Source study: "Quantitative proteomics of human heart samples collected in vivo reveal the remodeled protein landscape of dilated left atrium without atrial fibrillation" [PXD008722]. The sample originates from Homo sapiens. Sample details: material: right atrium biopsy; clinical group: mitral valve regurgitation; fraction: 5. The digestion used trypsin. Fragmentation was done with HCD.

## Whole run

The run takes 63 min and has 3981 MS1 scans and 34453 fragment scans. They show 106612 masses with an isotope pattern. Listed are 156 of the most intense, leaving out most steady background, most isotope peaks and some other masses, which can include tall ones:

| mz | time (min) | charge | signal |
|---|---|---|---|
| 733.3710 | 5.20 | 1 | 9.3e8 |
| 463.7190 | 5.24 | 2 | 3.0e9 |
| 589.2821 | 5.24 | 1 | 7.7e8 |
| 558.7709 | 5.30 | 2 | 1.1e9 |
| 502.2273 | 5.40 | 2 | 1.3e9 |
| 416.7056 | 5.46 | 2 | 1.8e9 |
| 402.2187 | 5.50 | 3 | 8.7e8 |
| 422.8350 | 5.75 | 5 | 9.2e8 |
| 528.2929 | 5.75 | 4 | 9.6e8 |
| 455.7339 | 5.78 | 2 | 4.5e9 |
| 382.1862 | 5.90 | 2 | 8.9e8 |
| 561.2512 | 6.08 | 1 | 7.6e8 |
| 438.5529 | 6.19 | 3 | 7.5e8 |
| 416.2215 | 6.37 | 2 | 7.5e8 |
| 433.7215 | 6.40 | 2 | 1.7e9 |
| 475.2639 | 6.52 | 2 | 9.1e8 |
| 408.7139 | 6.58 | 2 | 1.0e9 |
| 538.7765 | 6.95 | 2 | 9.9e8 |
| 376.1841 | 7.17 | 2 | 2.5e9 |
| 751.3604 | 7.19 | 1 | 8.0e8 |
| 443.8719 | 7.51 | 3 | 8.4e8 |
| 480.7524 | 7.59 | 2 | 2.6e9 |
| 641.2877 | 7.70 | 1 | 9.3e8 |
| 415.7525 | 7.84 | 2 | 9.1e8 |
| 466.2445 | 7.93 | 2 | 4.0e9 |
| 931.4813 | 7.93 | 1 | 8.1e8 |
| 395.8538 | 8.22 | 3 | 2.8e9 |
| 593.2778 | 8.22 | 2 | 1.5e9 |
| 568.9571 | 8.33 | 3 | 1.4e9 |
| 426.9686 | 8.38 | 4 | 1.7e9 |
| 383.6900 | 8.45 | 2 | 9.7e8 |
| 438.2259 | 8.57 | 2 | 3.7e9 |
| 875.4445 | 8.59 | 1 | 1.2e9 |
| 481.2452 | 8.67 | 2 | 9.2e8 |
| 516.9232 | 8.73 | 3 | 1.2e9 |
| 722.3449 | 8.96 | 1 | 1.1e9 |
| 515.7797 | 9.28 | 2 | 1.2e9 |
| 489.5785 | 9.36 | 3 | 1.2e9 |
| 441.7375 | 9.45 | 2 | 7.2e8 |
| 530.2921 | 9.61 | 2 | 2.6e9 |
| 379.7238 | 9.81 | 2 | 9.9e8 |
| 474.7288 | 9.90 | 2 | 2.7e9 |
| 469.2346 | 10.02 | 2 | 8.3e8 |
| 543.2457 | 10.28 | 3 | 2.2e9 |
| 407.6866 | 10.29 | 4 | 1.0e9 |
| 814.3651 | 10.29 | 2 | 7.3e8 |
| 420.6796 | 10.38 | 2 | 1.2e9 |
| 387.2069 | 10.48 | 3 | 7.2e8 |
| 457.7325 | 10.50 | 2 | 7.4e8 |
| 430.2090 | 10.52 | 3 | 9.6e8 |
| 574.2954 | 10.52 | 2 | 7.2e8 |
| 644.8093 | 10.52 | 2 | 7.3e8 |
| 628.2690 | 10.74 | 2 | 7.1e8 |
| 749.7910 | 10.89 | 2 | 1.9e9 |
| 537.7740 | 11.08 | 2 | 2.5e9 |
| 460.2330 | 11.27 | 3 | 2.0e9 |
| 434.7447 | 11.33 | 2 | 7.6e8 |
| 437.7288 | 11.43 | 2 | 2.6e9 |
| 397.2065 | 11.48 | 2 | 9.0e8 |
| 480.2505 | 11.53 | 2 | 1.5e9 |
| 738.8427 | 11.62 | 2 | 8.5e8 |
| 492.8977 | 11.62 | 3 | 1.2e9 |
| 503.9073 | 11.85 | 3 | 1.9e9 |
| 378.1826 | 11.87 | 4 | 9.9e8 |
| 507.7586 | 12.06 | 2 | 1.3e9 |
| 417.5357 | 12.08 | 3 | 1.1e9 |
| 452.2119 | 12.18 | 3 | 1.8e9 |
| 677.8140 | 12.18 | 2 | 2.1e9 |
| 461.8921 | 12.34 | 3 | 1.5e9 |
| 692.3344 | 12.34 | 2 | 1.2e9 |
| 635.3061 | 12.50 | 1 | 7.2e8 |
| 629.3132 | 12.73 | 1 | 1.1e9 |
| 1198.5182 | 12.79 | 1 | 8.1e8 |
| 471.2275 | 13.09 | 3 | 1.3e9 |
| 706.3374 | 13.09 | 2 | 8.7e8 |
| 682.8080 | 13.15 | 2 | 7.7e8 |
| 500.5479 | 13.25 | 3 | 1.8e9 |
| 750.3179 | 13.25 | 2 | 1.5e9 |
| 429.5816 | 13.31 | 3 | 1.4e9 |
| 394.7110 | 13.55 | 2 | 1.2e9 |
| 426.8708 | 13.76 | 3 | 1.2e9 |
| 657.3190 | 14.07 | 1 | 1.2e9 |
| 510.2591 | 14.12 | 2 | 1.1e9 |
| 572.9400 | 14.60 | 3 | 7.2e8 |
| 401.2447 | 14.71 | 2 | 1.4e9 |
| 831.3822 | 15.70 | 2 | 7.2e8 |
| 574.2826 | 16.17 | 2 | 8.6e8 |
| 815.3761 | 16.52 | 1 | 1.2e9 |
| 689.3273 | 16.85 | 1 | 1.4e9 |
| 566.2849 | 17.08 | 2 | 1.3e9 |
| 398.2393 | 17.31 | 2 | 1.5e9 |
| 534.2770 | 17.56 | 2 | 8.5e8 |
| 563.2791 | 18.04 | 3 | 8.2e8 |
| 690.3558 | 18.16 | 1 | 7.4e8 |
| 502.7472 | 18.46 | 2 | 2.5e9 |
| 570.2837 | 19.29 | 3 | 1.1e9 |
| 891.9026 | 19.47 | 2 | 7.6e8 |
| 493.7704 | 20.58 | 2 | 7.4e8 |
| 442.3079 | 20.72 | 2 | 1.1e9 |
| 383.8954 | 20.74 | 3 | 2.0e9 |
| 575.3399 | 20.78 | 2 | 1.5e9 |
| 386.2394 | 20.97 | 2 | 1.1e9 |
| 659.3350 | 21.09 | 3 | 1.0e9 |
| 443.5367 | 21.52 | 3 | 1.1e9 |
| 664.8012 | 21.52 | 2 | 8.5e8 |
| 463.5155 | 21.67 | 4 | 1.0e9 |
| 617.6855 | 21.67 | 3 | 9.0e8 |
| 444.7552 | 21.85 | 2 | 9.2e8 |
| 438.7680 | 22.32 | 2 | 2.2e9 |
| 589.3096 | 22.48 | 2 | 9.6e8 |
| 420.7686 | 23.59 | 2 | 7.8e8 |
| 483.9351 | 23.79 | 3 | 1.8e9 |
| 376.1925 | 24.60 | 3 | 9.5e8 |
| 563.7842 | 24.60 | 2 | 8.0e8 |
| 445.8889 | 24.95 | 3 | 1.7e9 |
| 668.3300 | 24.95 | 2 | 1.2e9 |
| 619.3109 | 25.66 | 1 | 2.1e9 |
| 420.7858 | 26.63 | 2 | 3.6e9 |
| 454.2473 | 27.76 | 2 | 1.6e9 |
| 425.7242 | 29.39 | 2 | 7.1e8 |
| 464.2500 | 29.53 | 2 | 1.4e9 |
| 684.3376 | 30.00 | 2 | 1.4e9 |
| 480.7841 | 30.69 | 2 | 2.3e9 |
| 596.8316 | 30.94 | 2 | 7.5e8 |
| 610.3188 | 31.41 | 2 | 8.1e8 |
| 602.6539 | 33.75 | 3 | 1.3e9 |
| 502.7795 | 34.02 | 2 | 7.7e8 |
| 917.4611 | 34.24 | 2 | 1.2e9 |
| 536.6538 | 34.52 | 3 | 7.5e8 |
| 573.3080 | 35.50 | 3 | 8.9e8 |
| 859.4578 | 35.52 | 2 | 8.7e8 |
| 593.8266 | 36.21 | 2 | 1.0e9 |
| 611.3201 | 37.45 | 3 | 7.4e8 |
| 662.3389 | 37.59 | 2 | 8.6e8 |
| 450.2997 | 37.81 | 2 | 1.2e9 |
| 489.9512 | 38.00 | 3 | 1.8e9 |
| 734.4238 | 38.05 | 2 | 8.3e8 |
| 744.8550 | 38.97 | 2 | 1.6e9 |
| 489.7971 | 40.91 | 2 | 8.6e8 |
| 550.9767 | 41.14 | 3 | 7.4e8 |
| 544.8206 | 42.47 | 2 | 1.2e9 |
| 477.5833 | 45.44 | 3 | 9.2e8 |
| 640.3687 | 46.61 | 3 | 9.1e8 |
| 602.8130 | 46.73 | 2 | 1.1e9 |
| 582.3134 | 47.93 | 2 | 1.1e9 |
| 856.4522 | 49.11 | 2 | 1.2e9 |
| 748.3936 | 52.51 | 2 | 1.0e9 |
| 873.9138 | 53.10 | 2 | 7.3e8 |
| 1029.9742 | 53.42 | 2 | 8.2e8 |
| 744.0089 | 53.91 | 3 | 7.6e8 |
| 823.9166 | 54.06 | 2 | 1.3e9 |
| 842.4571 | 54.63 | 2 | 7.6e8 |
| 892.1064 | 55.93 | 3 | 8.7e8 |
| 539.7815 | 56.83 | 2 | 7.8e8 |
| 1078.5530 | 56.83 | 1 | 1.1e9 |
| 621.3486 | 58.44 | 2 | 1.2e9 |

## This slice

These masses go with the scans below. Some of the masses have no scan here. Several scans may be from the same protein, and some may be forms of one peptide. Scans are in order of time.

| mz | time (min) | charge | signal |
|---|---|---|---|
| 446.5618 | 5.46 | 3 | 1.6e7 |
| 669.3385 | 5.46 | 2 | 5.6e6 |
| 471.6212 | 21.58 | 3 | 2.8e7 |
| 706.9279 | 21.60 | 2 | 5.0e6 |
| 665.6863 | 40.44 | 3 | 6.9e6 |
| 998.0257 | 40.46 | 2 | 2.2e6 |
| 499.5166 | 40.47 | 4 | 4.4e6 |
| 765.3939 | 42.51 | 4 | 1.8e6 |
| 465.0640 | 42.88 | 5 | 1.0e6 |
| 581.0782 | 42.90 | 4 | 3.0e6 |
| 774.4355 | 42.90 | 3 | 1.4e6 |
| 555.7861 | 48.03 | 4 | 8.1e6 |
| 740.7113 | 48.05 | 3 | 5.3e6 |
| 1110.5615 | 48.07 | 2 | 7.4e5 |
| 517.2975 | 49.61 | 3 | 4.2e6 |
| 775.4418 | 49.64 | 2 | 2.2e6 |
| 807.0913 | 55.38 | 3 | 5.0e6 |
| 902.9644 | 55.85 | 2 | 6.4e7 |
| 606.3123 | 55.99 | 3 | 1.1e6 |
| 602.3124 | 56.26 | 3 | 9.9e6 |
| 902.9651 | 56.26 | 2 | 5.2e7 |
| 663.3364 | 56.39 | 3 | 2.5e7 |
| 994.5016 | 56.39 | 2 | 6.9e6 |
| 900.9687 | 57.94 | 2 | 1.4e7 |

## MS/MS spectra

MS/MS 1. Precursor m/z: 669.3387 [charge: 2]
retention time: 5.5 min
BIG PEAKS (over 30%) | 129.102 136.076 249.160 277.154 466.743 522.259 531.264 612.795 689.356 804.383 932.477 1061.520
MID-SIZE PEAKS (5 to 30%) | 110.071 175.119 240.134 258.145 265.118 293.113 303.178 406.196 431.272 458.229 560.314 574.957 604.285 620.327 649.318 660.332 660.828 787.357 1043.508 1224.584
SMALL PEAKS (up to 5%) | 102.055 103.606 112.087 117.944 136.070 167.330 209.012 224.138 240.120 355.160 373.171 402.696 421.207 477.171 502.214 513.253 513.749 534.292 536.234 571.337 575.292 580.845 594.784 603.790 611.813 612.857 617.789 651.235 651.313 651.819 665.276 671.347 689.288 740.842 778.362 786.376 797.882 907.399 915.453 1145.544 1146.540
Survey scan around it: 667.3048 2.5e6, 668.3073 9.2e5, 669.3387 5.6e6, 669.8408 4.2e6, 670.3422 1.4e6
Labelled peaks:
- y(1) +R, 175.119
- y(2) +Q, 303.178
- y(3) +K, 431.272
- y(4) +E, 560.314
- y(5) +E, 689.356
- y(6) +D, 804.383
- y(6)++, 402.696
- y(7) +K, 932.477
- y(7)++, 466.743
- y(8) +E, 1061.520
- y(8)++, 531.264
- y(9) +Y, 1224.584
- y(9)++, 612.795
- b(2) +IY, 277.154
- b(3) +E, 406.196
- b(4) +K, 534.292
- b(5) +D, 649.318
- b(6) +E, 778.362
- b(7) +E, 907.399
- y(5)-H2O, 671.347
- y(6)-H2O, 786.376
- y(6)-NH3, 787.357
- y(7)-NH3, 915.453
- y(7)-NH3++, 458.229
- y(8)-H2O, 1043.508
- y(8)-H2O++, 522.259
- y(9)-H2O++, 603.790
- y(9)-NH3++, 604.285
- b(9)-H2O, 1145.544
- a(2), 249.160
- precursor-H2O++, 660.332
- precursor-NH3++, 660.828
- EK-H2O internal, 240.134
- EK internal, 258.145
- YE-CO internal, 265.118
- YE internal, 293.113
- EKD-H2O internal, 355.160
- EKD internal, 373.171
- YEK internal, 421.207
- EKDE internal, 502.214
- YEKD internal, 536.234
- immonium E, 102.055
- immonium R-NH3, 112.087
- immonium Y, 136.076
- b(9)-H2O 13C, 1146.540
Potential peptides:
1. IYEKDEEKQR (firm, 99%)

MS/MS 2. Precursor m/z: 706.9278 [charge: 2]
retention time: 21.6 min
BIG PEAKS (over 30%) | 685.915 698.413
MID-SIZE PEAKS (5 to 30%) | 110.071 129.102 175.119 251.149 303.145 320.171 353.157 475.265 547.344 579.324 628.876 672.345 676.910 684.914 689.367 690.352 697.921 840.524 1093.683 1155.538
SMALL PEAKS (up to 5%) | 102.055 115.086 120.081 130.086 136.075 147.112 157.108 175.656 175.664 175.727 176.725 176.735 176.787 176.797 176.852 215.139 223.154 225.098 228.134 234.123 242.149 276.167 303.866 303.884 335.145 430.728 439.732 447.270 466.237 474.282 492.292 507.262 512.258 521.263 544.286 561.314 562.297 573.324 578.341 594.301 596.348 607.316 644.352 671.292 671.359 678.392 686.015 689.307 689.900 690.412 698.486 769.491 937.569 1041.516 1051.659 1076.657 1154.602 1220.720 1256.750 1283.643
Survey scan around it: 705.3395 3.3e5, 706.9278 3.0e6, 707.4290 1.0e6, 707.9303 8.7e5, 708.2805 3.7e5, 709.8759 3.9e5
Labelled peaks:
- y(1) +R, 175.119
- y(2) +T, 276.167
- y(7), 769.491
- y(8) +A, 840.524
- y(10) +PR, 1093.683
- y(10)++, 547.344
- b(2) +YR, 320.171
- b(4) +PR, 573.324
- y(1)-H2O, 157.108
- y(10)-NH3, 1076.657
- b(2)-NH3, 303.145
- b(11)-H2O, 1220.720
- precursor-H2O++, 697.921
- precursor-NH3++, 698.413
- immonium Y, 136.075
Potential peptides:
1. YRPRAPIIAVTR (good, 90%)

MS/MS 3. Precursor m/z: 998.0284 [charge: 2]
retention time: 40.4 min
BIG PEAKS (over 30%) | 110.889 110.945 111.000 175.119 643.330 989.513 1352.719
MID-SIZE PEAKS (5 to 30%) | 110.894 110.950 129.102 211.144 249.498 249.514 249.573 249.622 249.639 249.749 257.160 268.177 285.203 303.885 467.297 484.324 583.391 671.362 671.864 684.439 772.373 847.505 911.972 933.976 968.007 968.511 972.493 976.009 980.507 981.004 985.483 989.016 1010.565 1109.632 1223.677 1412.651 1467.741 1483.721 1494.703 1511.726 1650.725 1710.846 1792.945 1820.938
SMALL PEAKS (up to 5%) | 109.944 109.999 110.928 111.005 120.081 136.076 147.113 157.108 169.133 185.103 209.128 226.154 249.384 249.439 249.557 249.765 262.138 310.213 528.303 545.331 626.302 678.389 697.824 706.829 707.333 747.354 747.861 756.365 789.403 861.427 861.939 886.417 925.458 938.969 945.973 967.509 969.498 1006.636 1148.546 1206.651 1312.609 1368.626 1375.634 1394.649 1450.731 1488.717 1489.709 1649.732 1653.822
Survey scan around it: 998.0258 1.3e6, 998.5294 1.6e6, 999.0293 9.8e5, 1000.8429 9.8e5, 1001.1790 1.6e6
Labelled peaks:
- y(1) +R, 175.119
- y(4) +PLV, 484.324
- y(5) +V, 583.391
- y(6) +T, 684.439
- y(7) +Y, 847.505
- y(8) +Y, 1010.565
- y(9) +V, 1109.632
- y(10) +N, 1223.677
- y(11) +E, 1352.719
- y(12) +D, 1467.741
- y(13) +W, 1653.822
- y(14) +G, 1710.846
- y(15)++ +R, 933.976
- b(2) +KR, 285.203
- b(4) +GW, 528.303
- b(5) +D, 643.330
- b(6) +E, 772.373
- b(7) +N, 886.417
- b(8) +V, 985.483
- b(9) +Y, 1148.546
- b(11) +YT, 1412.651
- b(11)++, 706.829
- b(12) +V, 1511.726
- b(12)++, 756.365
- b(14)++ +PL, 861.427
- b(15) +V, 1820.938
- y(1)-H2O, 157.108
- y(2)-NH3, 257.160
- y(4)-NH3, 467.297
- y(10)-NH3, 1206.651
- y(12)-NH3, 1450.731
- y(15)-NH3++, 925.458
- b(2)-NH3, 268.177
- b(5)-NH3, 626.302
- b(11)-H2O, 1394.649
- b(11)-H2O++, 697.824
- b(12)-NH3, 1494.703
- b(12)-H2O++, 747.354
- a(12), 1483.721
- a(15), 1792.945
- precursor-H2O++, 989.016
- precursor-NH3++, 989.513
- PL internal, 211.144
- VPL internal, 310.213
- immonium Y, 136.076
- b(11)++ 13C, 707.333
- b(12)-H2O++ 13C, 747.861
Potential peptides:
1. KRGWDENVYYTVPLVR (firm, 99%)

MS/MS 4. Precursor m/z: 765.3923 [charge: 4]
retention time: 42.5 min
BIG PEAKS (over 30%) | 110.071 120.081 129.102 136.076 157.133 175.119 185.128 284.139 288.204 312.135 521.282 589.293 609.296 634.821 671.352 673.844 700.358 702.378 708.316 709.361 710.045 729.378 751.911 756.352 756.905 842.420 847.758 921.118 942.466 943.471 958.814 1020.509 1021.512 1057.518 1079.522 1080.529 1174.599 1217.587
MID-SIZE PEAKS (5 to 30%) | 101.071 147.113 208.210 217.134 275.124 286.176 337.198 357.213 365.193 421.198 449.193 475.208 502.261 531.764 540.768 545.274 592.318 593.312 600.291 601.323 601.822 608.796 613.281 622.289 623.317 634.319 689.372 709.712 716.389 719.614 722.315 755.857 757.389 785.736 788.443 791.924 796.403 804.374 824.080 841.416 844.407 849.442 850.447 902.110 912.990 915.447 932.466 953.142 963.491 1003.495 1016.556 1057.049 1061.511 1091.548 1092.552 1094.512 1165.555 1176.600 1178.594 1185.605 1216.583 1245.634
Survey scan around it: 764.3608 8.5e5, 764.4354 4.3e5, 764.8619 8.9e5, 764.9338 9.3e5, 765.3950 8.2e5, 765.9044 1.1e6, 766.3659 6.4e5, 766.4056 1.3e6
Labelled peaks:
- y(1) +R, 175.119
- y(5), 521.282
- y(6) +A, 592.318
- y(7) +H, 729.378
- y(7)++, 365.193
- y(8) +D, 844.407
- y(9) +V, 943.471
- y(11) +GG, 1057.518
- y(12) +K, 1185.605
- y(12)++, 593.312
- y(14)++ +GV, 671.352
- y(16)++ +LQ, 791.924
- y(18)++ +LE, 912.990
- y(20)++ +C(cam)K, 1057.049
- y(22)+++ +NQ, 785.736
- y(23)+++ +D, 824.080
- y(24)+++ +A, 847.758
- y(25)+++ +Y, 902.110
- y(26)+++ +G, 921.118
- y(27)+++ +L, 958.814
- b(2) +AL, 185.128
- b(11)-H2O, 1216.583
- b(11)-H2O++, 608.796
- b(19)-NH3++, 1021.512
- a(2), 157.133
- immonium Q, 101.071
- immonium H, 110.071
- immonium F, 120.081
- immonium Y, 136.076
Potential peptides:
1. ALLGYADNQC(cam)KLELQGVKGGVDHAAAFGR (firm, 99%)

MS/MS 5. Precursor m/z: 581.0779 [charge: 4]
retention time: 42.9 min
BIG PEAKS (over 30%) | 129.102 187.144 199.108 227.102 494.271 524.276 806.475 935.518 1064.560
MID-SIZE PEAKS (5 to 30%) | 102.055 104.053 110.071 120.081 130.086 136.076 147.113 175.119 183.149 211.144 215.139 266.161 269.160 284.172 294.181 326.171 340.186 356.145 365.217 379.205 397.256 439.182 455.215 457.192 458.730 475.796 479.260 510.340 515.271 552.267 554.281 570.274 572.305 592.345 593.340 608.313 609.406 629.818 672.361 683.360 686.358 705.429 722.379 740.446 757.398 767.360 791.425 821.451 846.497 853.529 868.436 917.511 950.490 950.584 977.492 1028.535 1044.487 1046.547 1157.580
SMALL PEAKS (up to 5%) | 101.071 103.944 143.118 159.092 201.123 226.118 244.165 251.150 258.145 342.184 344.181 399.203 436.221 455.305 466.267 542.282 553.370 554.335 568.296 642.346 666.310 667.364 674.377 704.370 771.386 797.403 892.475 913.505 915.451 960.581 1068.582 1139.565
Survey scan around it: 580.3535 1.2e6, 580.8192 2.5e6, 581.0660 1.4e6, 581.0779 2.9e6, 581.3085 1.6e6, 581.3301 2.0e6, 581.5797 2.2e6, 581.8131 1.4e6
Labelled peaks:
- y(1) +K, 147.113
- y(2) +H, 284.172
- y(3) +I, 397.256
- y(4) +I, 510.340
- y(5) +V, 609.406
- y(6) +M, 740.446
- y(7) +L, 853.529
- y(8) +P, 950.584
- y(8)++, 475.796
- b(2) +TL, 215.139
- b(3) +E, 344.181
- b(7)+++, 258.145
- b(13)++, 629.818
- b(14)++ +L, 686.358
- b(16)++ +PL, 791.425
- b(19)+++ +MVI, 642.346
- y(1)-H2O, 129.102
- y(1)-NH3, 130.086
- y(2)-H2O, 266.161
- b(3)-H2O, 326.171
- a(2), 187.144
- PLM internal, 342.184
- PLMVI internal, 554.335
- immonium E, 102.055
- immonium M, 104.053
- immonium H, 110.071
Potential peptides:
1. TLEDGKKEAAASGLPLMVIIHK (firm, 99%)

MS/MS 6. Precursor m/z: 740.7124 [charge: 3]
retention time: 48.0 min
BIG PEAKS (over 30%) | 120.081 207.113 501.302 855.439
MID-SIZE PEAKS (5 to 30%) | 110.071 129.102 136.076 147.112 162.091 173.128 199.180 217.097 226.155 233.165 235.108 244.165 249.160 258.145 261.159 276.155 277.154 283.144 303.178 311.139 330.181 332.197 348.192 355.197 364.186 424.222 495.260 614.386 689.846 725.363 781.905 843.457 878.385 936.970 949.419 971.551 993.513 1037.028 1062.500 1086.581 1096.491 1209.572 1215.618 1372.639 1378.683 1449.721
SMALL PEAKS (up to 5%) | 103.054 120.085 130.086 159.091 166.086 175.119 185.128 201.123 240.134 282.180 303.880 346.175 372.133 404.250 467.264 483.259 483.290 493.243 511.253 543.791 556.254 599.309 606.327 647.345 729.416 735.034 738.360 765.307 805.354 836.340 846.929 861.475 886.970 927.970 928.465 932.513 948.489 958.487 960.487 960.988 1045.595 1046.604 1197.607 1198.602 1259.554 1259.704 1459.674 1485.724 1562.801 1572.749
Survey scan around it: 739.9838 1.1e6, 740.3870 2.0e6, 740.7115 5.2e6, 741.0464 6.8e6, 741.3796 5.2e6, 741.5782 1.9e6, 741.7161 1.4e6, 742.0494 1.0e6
Labelled peaks:
- y(1) +K, 147.112
- y(2) +E, 276.155
- y(3) +K, 404.250
- y(4) +P, 501.302
- y(5) +I, 614.386
- y(6) +D, 729.416
- y(7) +N, 843.457
- y(8) +K, 971.551
- y(9) +D, 1086.581
- y(9)++, 543.791
- y(10) +E, 1215.618
- y(11) +Y, 1378.683
- y(11)++, 689.846
- y(12) +A, 1449.721
- y(12)++, 725.363
- y(13) +L, 1562.801
- y(13)++, 781.905
- y(14)++ +F, 855.439
- y(15)++ +Y, 936.970
- y(16)++ +L, 993.513
- y(17)++ +S, 1037.028
- b(2) +FS, 235.108
- b(3) +L, 348.192
- b(4) +Y, 511.253
- y(1)-H2O, 129.102
- y(1)-NH3, 130.086
- y(2)-H2O, 258.145
- y(4)-H2O, 483.290
- y(10)-H2O, 1197.607
- y(10)-NH3, 1198.602
- y(10)-H2O++, 599.309
- y(14)-NH3++, 846.929
- y(15)-H2O++, 927.970
- y(15)-NH3++, 928.465
- b(2)-H2O, 217.097
- b(3)-H2O, 330.181
- b(4)-H2O, 493.243
- a(2), 207.113
- a(4), 483.259
- precursor-NH3+++, 735.034
- SL-CO internal, 173.128
- LA internal, 185.128
- SL internal, 201.123
- PK internal, 226.155
- FL-CO internal, 233.165
- LY-CO internal, 249.160
- FL internal, 261.159
- LY internal, 277.154
- YF-CO internal, 283.144
- YF internal, 311.139
- FLA internal, 332.197
- SLY-H2O internal, 346.175
- PKE internal, 355.197
- SLY internal, 364.186
- LYF internal, 424.222
- YFLA internal, 495.260
- immonium F, 120.081
- immonium Y, 136.076
Potential peptides:
1. FSLYFLAYEDKNDIPKEK (firm, 99%)

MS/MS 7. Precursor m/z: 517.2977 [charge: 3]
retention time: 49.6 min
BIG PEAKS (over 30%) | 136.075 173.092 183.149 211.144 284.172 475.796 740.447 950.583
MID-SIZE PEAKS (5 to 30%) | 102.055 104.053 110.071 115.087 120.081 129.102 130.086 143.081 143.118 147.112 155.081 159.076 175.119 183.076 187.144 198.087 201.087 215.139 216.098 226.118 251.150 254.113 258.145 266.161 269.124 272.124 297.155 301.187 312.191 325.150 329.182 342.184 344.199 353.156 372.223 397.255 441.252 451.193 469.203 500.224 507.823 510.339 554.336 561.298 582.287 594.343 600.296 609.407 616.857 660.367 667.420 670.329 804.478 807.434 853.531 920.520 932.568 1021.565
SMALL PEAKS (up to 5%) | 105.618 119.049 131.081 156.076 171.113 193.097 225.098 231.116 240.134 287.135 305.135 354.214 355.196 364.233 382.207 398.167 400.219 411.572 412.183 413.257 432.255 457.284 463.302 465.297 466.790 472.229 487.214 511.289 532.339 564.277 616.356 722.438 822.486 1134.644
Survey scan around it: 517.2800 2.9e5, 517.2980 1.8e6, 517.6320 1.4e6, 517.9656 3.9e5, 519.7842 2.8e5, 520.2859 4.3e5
Relative to scan 5, this peptide measures about 771.41 Da lighter. Shared peaks include scan 5's y(2), y(3), y(4), y(5), y(6), y(7), y(8) and y(8)++.
Labelled peaks:
- y(1) +K, 147.112
- y(2) +H, 284.172
- y(3) +I, 397.255
- y(4) +I, 510.339
- y(5) +V, 609.407
- y(6) +M, 740.447
- y(7) +L, 853.531
- y(8) +P, 950.583
- y(8)++, 475.796
- y(9)++ +L, 532.339
- b(2) +EA, 201.087
- b(3) +A, 272.124
- b(6) +ASG, 487.214
- b(7) +L, 600.296
- y(1)-H2O, 129.102
- y(1)-NH3, 130.086
- y(2)-H2O, 266.161
- b(2)-H2O, 183.076
- b(3)-H2O, 254.113
- b(4)-H2O, 325.150
- b(5)-H2O, 412.183
- b(6)-H2O, 469.203
- b(7)-H2O, 582.287
- a(1), 102.055
- a(2), 173.092
- precursor-H2O+++, 511.289
- AA-CO internal, 115.087
- AS-CO internal, 131.081
- AA internal, 143.081
- GL-CO internal, 143.118
- AS internal, 159.076
- GL internal, 171.113
- LP-CO internal, 183.149
- ASG-H2O internal, 198.087
- LP internal, 211.144
- ASG internal, 216.098
- MV internal, 231.116
- SGL-H2O internal, 240.134
- IH internal, 251.150
- SGL internal, 258.145
- AASG internal, 287.135
- ASGL internal, 329.182
- PLM internal, 342.184
- LMV internal, 344.199
- SGLP internal, 355.196
- IIH internal, 364.233
- PLMV internal, 441.252
- LMVI internal, 457.284
- VIIH internal, 463.302
- PLMVI internal, 554.336
- PLMVII internal, 667.420
- immonium M, 104.053
- immonium H, 110.071
Potential peptides:
1. EAAASGLPLMVIIHK (firm, 99%)

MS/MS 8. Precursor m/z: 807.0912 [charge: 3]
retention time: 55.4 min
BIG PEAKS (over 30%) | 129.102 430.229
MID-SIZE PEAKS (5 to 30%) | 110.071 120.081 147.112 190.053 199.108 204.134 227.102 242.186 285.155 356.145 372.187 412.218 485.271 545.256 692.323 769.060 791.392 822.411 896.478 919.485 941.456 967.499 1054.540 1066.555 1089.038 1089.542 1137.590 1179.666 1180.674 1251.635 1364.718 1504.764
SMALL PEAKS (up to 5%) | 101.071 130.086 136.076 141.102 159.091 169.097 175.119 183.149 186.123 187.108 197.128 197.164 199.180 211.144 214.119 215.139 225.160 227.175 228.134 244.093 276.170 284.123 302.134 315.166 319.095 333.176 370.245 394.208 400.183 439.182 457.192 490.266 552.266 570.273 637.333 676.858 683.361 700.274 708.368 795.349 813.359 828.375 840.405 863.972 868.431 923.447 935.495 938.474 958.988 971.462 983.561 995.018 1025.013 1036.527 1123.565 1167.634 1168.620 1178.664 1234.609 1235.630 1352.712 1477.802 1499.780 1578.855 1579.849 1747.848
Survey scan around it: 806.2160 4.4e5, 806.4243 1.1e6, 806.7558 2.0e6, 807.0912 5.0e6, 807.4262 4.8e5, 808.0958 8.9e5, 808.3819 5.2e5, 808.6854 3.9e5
Labelled peaks: no ion series assigned
Potential peptides: no reliable match

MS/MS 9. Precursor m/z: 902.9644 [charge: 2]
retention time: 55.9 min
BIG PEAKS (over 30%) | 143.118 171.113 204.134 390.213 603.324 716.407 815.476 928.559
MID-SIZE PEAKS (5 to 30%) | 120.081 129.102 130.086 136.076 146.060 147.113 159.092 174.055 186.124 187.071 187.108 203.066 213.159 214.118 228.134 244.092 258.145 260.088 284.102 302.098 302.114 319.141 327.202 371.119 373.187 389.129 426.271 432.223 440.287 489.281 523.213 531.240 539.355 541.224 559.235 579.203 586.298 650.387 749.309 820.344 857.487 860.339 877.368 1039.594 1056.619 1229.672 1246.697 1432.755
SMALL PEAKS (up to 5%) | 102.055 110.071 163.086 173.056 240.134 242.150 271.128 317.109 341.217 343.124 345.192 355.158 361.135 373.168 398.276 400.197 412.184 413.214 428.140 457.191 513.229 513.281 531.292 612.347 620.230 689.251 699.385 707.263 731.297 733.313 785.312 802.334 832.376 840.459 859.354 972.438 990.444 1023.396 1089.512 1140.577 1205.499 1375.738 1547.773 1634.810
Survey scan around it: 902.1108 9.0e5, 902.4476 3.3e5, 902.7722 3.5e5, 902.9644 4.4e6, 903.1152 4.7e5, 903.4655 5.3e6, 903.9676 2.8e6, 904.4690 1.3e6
Labelled peaks:
- y(1) +K, 147.113
- y(2) +G, 204.134
- y(3) +W, 390.213
- y(4) +V, 489.281
- y(5) +N, 603.324
- y(6) +L, 716.407
- y(7) +V, 815.476
- y(8) +L, 928.559
- y(9) +Q, 1056.619
- y(10) +W(kyn), 1246.697
- y(11) +E, 1375.738
- y(12) +G, 1432.755
- y(13) +D, 1547.773
- y(14) +S, 1634.810
- b(2) +GL, 171.113
- b(3) +S, 258.145
- b(4) +D, 373.168
- b(6) +GE, 559.235
- b(7) +W(kyn), 749.309
- b(8) +Q, 877.368
- b(9) +L, 990.444
- b(10) +V, 1089.512
- y(1)-H2O, 129.102
- y(1)-NH3, 130.086
- y(2)-H2O, 186.124
- y(2)-NH3, 187.108
- y(3)-NH3, 373.187
- y(5)-NH3, 586.298
- y(6)-NH3, 699.385
- y(9)-NH3, 1039.594
- y(10)-NH3, 1229.672
- b(3)-H2O, 240.134
- b(4)-H2O, 355.158
- b(5)-H2O, 412.184
- b(6)-H2O, 541.224
- b(7)-H2O, 731.297
- b(8)-H2O, 859.354
- b(8)-NH3, 860.339
- b(9)-H2O, 972.438
- a(2), 143.118
- a(6), 531.240
- DG internal, 173.056
- GE internal, 187.071
- SD internal, 203.066
- LV internal, 213.159
- NV internal, 214.118
- LN internal, 228.134
- QL internal, 242.150
- SDG internal, 260.088
- DGE internal, 302.098
- W(kyn)Q internal, 319.141
- VLN internal, 327.202
- QLV internal, 341.217
- SDGE internal, 389.129
- NVW internal, 400.197
- VLNV internal, 426.271
- W(kyn)QL internal, 432.223
- LVLN internal, 440.287
- LNVW internal, 513.281
- W(kyn)QLV internal, 531.292
- immonium E, 102.055
- immonium W, 159.092
Potential peptides:
1. GLSDGEW(kyn)QLVLNVWGK (good, 90%)

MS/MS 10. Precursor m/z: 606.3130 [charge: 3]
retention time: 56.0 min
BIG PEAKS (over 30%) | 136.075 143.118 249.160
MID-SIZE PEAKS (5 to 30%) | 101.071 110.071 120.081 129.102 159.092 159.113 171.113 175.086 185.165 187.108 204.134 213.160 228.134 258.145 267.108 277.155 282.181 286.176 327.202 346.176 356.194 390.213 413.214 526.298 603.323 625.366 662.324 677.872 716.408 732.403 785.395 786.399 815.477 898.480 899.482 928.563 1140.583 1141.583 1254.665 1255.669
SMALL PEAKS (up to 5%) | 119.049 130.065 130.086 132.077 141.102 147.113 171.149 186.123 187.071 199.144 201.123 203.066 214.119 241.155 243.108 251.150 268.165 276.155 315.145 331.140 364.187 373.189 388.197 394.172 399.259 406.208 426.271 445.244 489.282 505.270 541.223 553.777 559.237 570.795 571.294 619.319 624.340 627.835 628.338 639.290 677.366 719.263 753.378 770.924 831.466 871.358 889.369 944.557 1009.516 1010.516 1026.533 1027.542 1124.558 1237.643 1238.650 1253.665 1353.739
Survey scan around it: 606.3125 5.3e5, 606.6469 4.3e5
Relative to scan 9, this peptide measures about 12.00 Da heavier. Recurring here: scan 9's y(1), y(2), y(3), y(4), y(5), y(6), y(7) and y(8). Moved by the same mass: that scan's b(8) to 889.369.
Labelled peaks:
- y(1) +K, 147.113
- y(2) +G, 204.134
- y(3) +W, 390.213
- y(4) +V, 489.282
- y(5) +N, 603.323
- y(6) +L, 716.408
- y(7) +V, 815.477
- y(8) +L, 928.563
- b(2) +GL, 171.113
- b(3) +S, 258.145
- b(6) +DGE, 559.237
- b(8) +W(ox)Q, 889.369
- y(1)-H2O, 129.102
- y(1)-NH3, 130.086
- y(2)-H2O, 186.123
- y(2)-NH3, 187.108
- y(3)-NH3, 373.189
- b(6)-H2O, 541.223
- b(8)-H2O, 871.358
- a(2), 143.118
- VLN internal, 327.202
- VLNV internal, 426.271
- immonium Q, 101.071
- immonium W, 159.092
Potential peptides:
1. GLSDGEW(ox)QLVLNVWGK (fair, 75%)
2. something else (speculative, 25%)

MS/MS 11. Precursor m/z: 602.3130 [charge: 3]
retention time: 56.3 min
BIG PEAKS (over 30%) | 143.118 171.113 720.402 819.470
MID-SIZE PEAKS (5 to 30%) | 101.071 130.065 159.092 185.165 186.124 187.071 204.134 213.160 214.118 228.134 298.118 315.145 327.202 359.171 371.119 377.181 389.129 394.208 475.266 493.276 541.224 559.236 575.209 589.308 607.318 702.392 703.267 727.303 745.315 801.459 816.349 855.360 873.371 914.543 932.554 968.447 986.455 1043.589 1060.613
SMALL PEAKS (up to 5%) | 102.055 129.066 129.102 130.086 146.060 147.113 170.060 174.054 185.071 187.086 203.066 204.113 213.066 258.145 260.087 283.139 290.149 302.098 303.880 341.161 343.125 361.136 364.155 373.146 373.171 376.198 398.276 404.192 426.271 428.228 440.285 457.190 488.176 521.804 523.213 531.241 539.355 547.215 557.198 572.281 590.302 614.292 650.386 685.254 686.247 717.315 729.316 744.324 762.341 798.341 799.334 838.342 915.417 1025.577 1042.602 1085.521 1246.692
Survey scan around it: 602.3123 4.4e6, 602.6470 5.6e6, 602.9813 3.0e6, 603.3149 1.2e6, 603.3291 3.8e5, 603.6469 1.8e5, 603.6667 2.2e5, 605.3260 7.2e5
The same neutral mass as scan 9, at another charge and at about the same time. A modification may sit on another residue here, which would move the fragments between the two sites. Shared peaks include scan 9's b(2), b(3), b(4), b(6), y(1), y(2) and y(10).
Labelled peaks:
- y(1) +K, 147.113
- y(2) +G, 204.134
- y(3) +W(kyn), 394.208
- y(4) +V, 493.276
- y(5) +N, 607.318
- y(6) +L, 720.402
- y(7) +V, 819.470
- y(8) +L, 932.554
- y(9) +Q, 1060.613
- y(10) +W, 1246.692
- b(2) +GL, 171.113
- b(3) +S, 258.145
- b(4) +D, 373.171
- b(6) +GE, 559.236
- b(7) +W, 745.315
- b(8) +Q, 873.371
- b(9) +L, 986.455
- b(10) +V, 1085.521
- y(1)-H2O, 129.102
- y(1)-NH3, 130.086
- y(2)-H2O, 186.124
- y(3)-H2O, 376.198
- y(3)-NH3, 377.181
- y(4)-H2O, 475.266
- y(9)-NH3, 1043.589
- b(6)-H2O, 541.224
- b(7)-H2O, 727.303
- b(8)-H2O, 855.360
- b(9)-H2O, 968.447
- a(2), 143.118
- a(6), 531.241
- a(7), 717.315
- LV-CO internal, 185.165
- GE internal, 187.071
- SD internal, 203.066
- LV internal, 213.160
- NV internal, 214.118
- LN internal, 228.134
- SDG internal, 260.087
- VW(kyn) internal, 290.149
- DGE internal, 302.098
- WQ internal, 315.145
- VLN internal, 327.202
- SDGE internal, 389.129
- NVW(kyn) internal, 404.192
- VLNV internal, 426.271
- WQL internal, 428.228
- LVLN internal, 440.285
- DGEW internal, 488.176
- immonium Q, 101.071
- immonium E, 102.055
- immonium W, 159.092
Potential peptides:
1. GLSDGEWQLVLNVW(kyn)GK (good, 90%)

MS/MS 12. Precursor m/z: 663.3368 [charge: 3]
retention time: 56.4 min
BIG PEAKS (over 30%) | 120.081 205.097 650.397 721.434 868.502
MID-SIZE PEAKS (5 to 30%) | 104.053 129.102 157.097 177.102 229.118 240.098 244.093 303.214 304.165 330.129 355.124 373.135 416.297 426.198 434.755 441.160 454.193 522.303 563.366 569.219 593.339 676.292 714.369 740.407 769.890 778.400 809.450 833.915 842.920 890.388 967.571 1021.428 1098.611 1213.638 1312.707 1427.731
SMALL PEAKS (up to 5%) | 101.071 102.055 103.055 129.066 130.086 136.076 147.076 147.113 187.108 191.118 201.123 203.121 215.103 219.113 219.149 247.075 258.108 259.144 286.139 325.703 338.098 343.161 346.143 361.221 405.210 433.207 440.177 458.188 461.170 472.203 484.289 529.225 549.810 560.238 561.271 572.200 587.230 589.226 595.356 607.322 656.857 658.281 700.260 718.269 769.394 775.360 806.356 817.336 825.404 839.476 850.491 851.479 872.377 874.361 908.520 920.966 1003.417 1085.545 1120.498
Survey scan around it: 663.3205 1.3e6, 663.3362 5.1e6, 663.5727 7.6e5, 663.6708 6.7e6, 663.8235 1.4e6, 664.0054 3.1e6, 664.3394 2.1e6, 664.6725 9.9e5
Labelled peaks:
- y(1) +K, 147.113
- y(2) +R, 303.214
- y(3) +I, 416.297
- y(4) +F, 563.366
- y(5) +S, 650.397
- y(5)++, 325.703
- y(6) +A, 721.434
- y(6)++, 361.221
- y(7) +F, 868.502
- y(7)++, 434.755
- y(8) +V, 967.571
- y(8)++, 484.289
- y(9) +M, 1098.611
- y(9)++, 549.810
- y(10) +D, 1213.638
- y(10)++, 607.322
- y(11) +V, 1312.707
- y(11)++, 656.857
- y(12) +D, 1427.731
- y(12)++, 714.369
- y(13)++ +Q, 778.400
- y(14)++ +E, 842.920
- y(16)++ +GV, 920.966
- b(2) +FG, 205.097
- b(3) +V, 304.165
- b(4) +E, 433.207
- b(5) +Q, 561.271
- b(6) +D, 676.292
- b(7) +V, 775.360
- b(8) +D, 890.388
- b(9) +M, 1021.428
- b(10) +V, 1120.498
- y(1)-H2O, 129.102
- y(1)-NH3, 130.086
- y(7)-H2O, 850.491
- y(7)-NH3, 851.479
- y(13)-H2O++, 769.394
- y(13)-NH3++, 769.890
- y(14)-H2O++, 833.915
- b(6)-H2O, 658.281
- b(8)-H2O, 872.377
- b(9)-H2O, 1003.417
- a(2), 177.102
- a(4), 405.210
- GV internal, 157.097
- DV-CO internal, 187.108
- FA-CO internal, 191.118
- VE-CO internal, 201.123
- DV internal, 215.103
- FA internal, 219.113
- VE internal, 229.118
- EQ-H2O internal, 240.098
- QD internal, 244.093
- DM internal, 247.075
- EQ internal, 258.108
- GVE internal, 286.139
- DVD internal, 330.129
- QDV internal, 343.161
- VDM internal, 346.143
- EQD-H2O internal, 355.124
- EQD internal, 373.135
- QDVD internal, 458.188
- DVDM internal, 461.170
- VEQD internal, 472.203
- immonium Q, 101.071
- immonium E, 102.055
- immonium M, 104.053
- immonium F, 120.081
Potential peptides:
1. FGVEQDVDMVFASFIRK (firm, 99%)

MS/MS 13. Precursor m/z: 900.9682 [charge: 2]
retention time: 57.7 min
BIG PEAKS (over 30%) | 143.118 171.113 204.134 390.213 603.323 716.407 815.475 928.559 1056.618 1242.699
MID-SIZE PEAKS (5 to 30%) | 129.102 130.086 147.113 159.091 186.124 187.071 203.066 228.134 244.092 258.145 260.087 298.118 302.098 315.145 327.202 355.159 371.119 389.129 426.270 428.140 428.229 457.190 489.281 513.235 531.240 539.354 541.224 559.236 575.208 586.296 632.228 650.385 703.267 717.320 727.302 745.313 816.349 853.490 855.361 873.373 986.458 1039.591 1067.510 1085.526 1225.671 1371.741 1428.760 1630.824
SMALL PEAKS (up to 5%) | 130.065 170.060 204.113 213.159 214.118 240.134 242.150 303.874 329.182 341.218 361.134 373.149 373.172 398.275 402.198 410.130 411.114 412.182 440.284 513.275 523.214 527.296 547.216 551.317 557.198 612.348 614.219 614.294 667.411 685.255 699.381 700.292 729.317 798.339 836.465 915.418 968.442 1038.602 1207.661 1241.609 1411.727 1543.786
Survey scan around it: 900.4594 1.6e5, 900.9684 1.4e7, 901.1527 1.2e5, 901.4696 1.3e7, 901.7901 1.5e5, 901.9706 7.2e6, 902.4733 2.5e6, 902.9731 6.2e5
Relative to scan 9, this peptide measures about 3.99 Da lighter. The peaks in common include that scan's y(2), y(3), y(4), y(5), y(6), y(7), y(8) and y(9). Moved by the same mass: scan 9's b(7) to 745.313, b(8) to 873.373, b(9) to 986.458, b(10) to 1085.526, y(10) to 1242.699.
Labelled peaks:
- y(1) +K, 147.113
- y(2) +G, 204.134
- y(3) +W, 390.213
- y(4) +V, 489.281
- y(5) +N, 603.323
- y(6) +L, 716.407
- y(7) +V, 815.475
- y(8) +L, 928.559
- y(9) +Q, 1056.618
- y(10) +W, 1242.699
- y(11) +E, 1371.741
- y(12) +G, 1428.760
- y(13) +D, 1543.786
- y(14) +S, 1630.824
- b(2) +GL, 171.113
- b(3) +S, 258.145
- b(4) +D, 373.172
- b(6) +GE, 559.236
- b(7) +W, 745.313
- b(8) +Q, 873.373
- b(9) +L, 986.458
- b(10) +V, 1085.526
- b(13) +LNV, 1411.727
- y(1)-H2O, 129.102
- y(1)-NH3, 130.086
- y(2)-H2O, 186.124
- y(5)-NH3, 586.296
- y(6)-NH3, 699.381
- y(9)-NH3, 1039.591
- y(10)-NH3, 1225.671
- b(3)-H2O, 240.134
- b(4)-H2O, 355.159
- b(5)-H2O, 412.182
- b(6)-H2O, 541.224
- b(7)-H2O, 727.302
- b(8)-H2O, 855.361
- b(9)-H2O, 968.442
- b(10)-H2O, 1067.510
- a(2), 143.118
- a(6), 531.240
- a(7), 717.320
- GE internal, 187.071
- SD internal, 203.066
- LV internal, 213.159
- NV internal, 214.118
- LN internal, 228.134
- QL internal, 242.150
- SDG internal, 260.087
- DGE internal, 302.098
- WQ internal, 315.145
- VLN internal, 327.202
- QLV internal, 341.218
- GEW internal, 373.149
- SDGE internal, 389.129
- VLNV internal, 426.270
- WQL internal, 428.229
- LVLN internal, 440.284
- WQLV internal, 527.296
- immonium W, 159.091
Potential peptides:
1. GLSDGEWQLVLNVWGK (firm, 99%)

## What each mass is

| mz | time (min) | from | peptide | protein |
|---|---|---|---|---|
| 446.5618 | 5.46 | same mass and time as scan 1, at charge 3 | IYEKDEEKQR | GLOD4 |
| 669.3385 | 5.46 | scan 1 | IYEKDEEKQR | GLOD4 |
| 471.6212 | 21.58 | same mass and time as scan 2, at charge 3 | YRPRAPIIAVTR | PKM |
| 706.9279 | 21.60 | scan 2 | YRPRAPIIAVTR | PKM |
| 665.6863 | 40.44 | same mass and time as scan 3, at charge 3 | KRGWDENVYYTVPLVR | NIPSNAP1 |
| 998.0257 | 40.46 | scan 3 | KRGWDENVYYTVPLVR | NIPSNAP1 |
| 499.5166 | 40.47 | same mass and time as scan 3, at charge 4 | KRGWDENVYYTVPLVR | NIPSNAP1 |
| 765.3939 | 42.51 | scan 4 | ALLGYADNQC(cam)KLELQGVKGGVDHAAAFGR | GLOD4 |
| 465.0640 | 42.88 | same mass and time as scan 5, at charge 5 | TLEDGKKEAAASGLPLMVIIHK | TXNDC12 |
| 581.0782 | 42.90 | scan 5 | TLEDGKKEAAASGLPLMVIIHK | TXNDC12 |
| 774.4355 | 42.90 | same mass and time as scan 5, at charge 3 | TLEDGKKEAAASGLPLMVIIHK | TXNDC12 |
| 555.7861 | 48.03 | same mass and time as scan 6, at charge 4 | FSLYFLAYEDKNDIPKEK | GLO1 |
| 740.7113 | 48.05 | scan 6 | FSLYFLAYEDKNDIPKEK | GLO1 |
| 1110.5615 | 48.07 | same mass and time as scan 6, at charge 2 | FSLYFLAYEDKNDIPKEK | GLO1 |
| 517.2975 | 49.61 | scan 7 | EAAASGLPLMVIIHK | TXNDC12 |
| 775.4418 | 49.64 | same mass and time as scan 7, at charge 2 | EAAASGLPLMVIIHK | TXNDC12 |
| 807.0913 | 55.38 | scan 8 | unknown | - |
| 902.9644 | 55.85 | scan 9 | GLSDGEW(kyn)QLVLNVWGK | MB |
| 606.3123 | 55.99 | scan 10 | GLSDGEW(ox)QLVLNVWGK (uncertain) | MB, if the peptide is right |
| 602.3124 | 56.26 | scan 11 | GLSDGEWQLVLNVW(kyn)GK | MB |
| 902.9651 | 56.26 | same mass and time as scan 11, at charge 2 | GLSDGEWQLVLNVW(kyn)GK | MB |
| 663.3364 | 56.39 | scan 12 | FGVEQDVDMVFASFIRK | PKM |
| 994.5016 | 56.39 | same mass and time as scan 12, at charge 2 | FGVEQDVDMVFASFIRK | PKM |
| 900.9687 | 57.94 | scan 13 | GLSDGEWQLVLNVWGK | MB |

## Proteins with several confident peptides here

- Scans 1 and 4: 2 peptides of Glyoxalase domain-containing protein 4 (GLOD4, Q9HC38). These scans cover residues 178-216 of its 313 residues.
- Scans 2 and 12: 2 peptides of Pyruvate kinase PKM (PKM, P14618). These scans cover residues 231-247 and 444-455 of its 531 residues.
- Scans 5 and 7: 2 peptides of Thioredoxin domain-containing protein 12 (TXNDC12, O95881). These scans cover residues 42-63 of its 172 residues.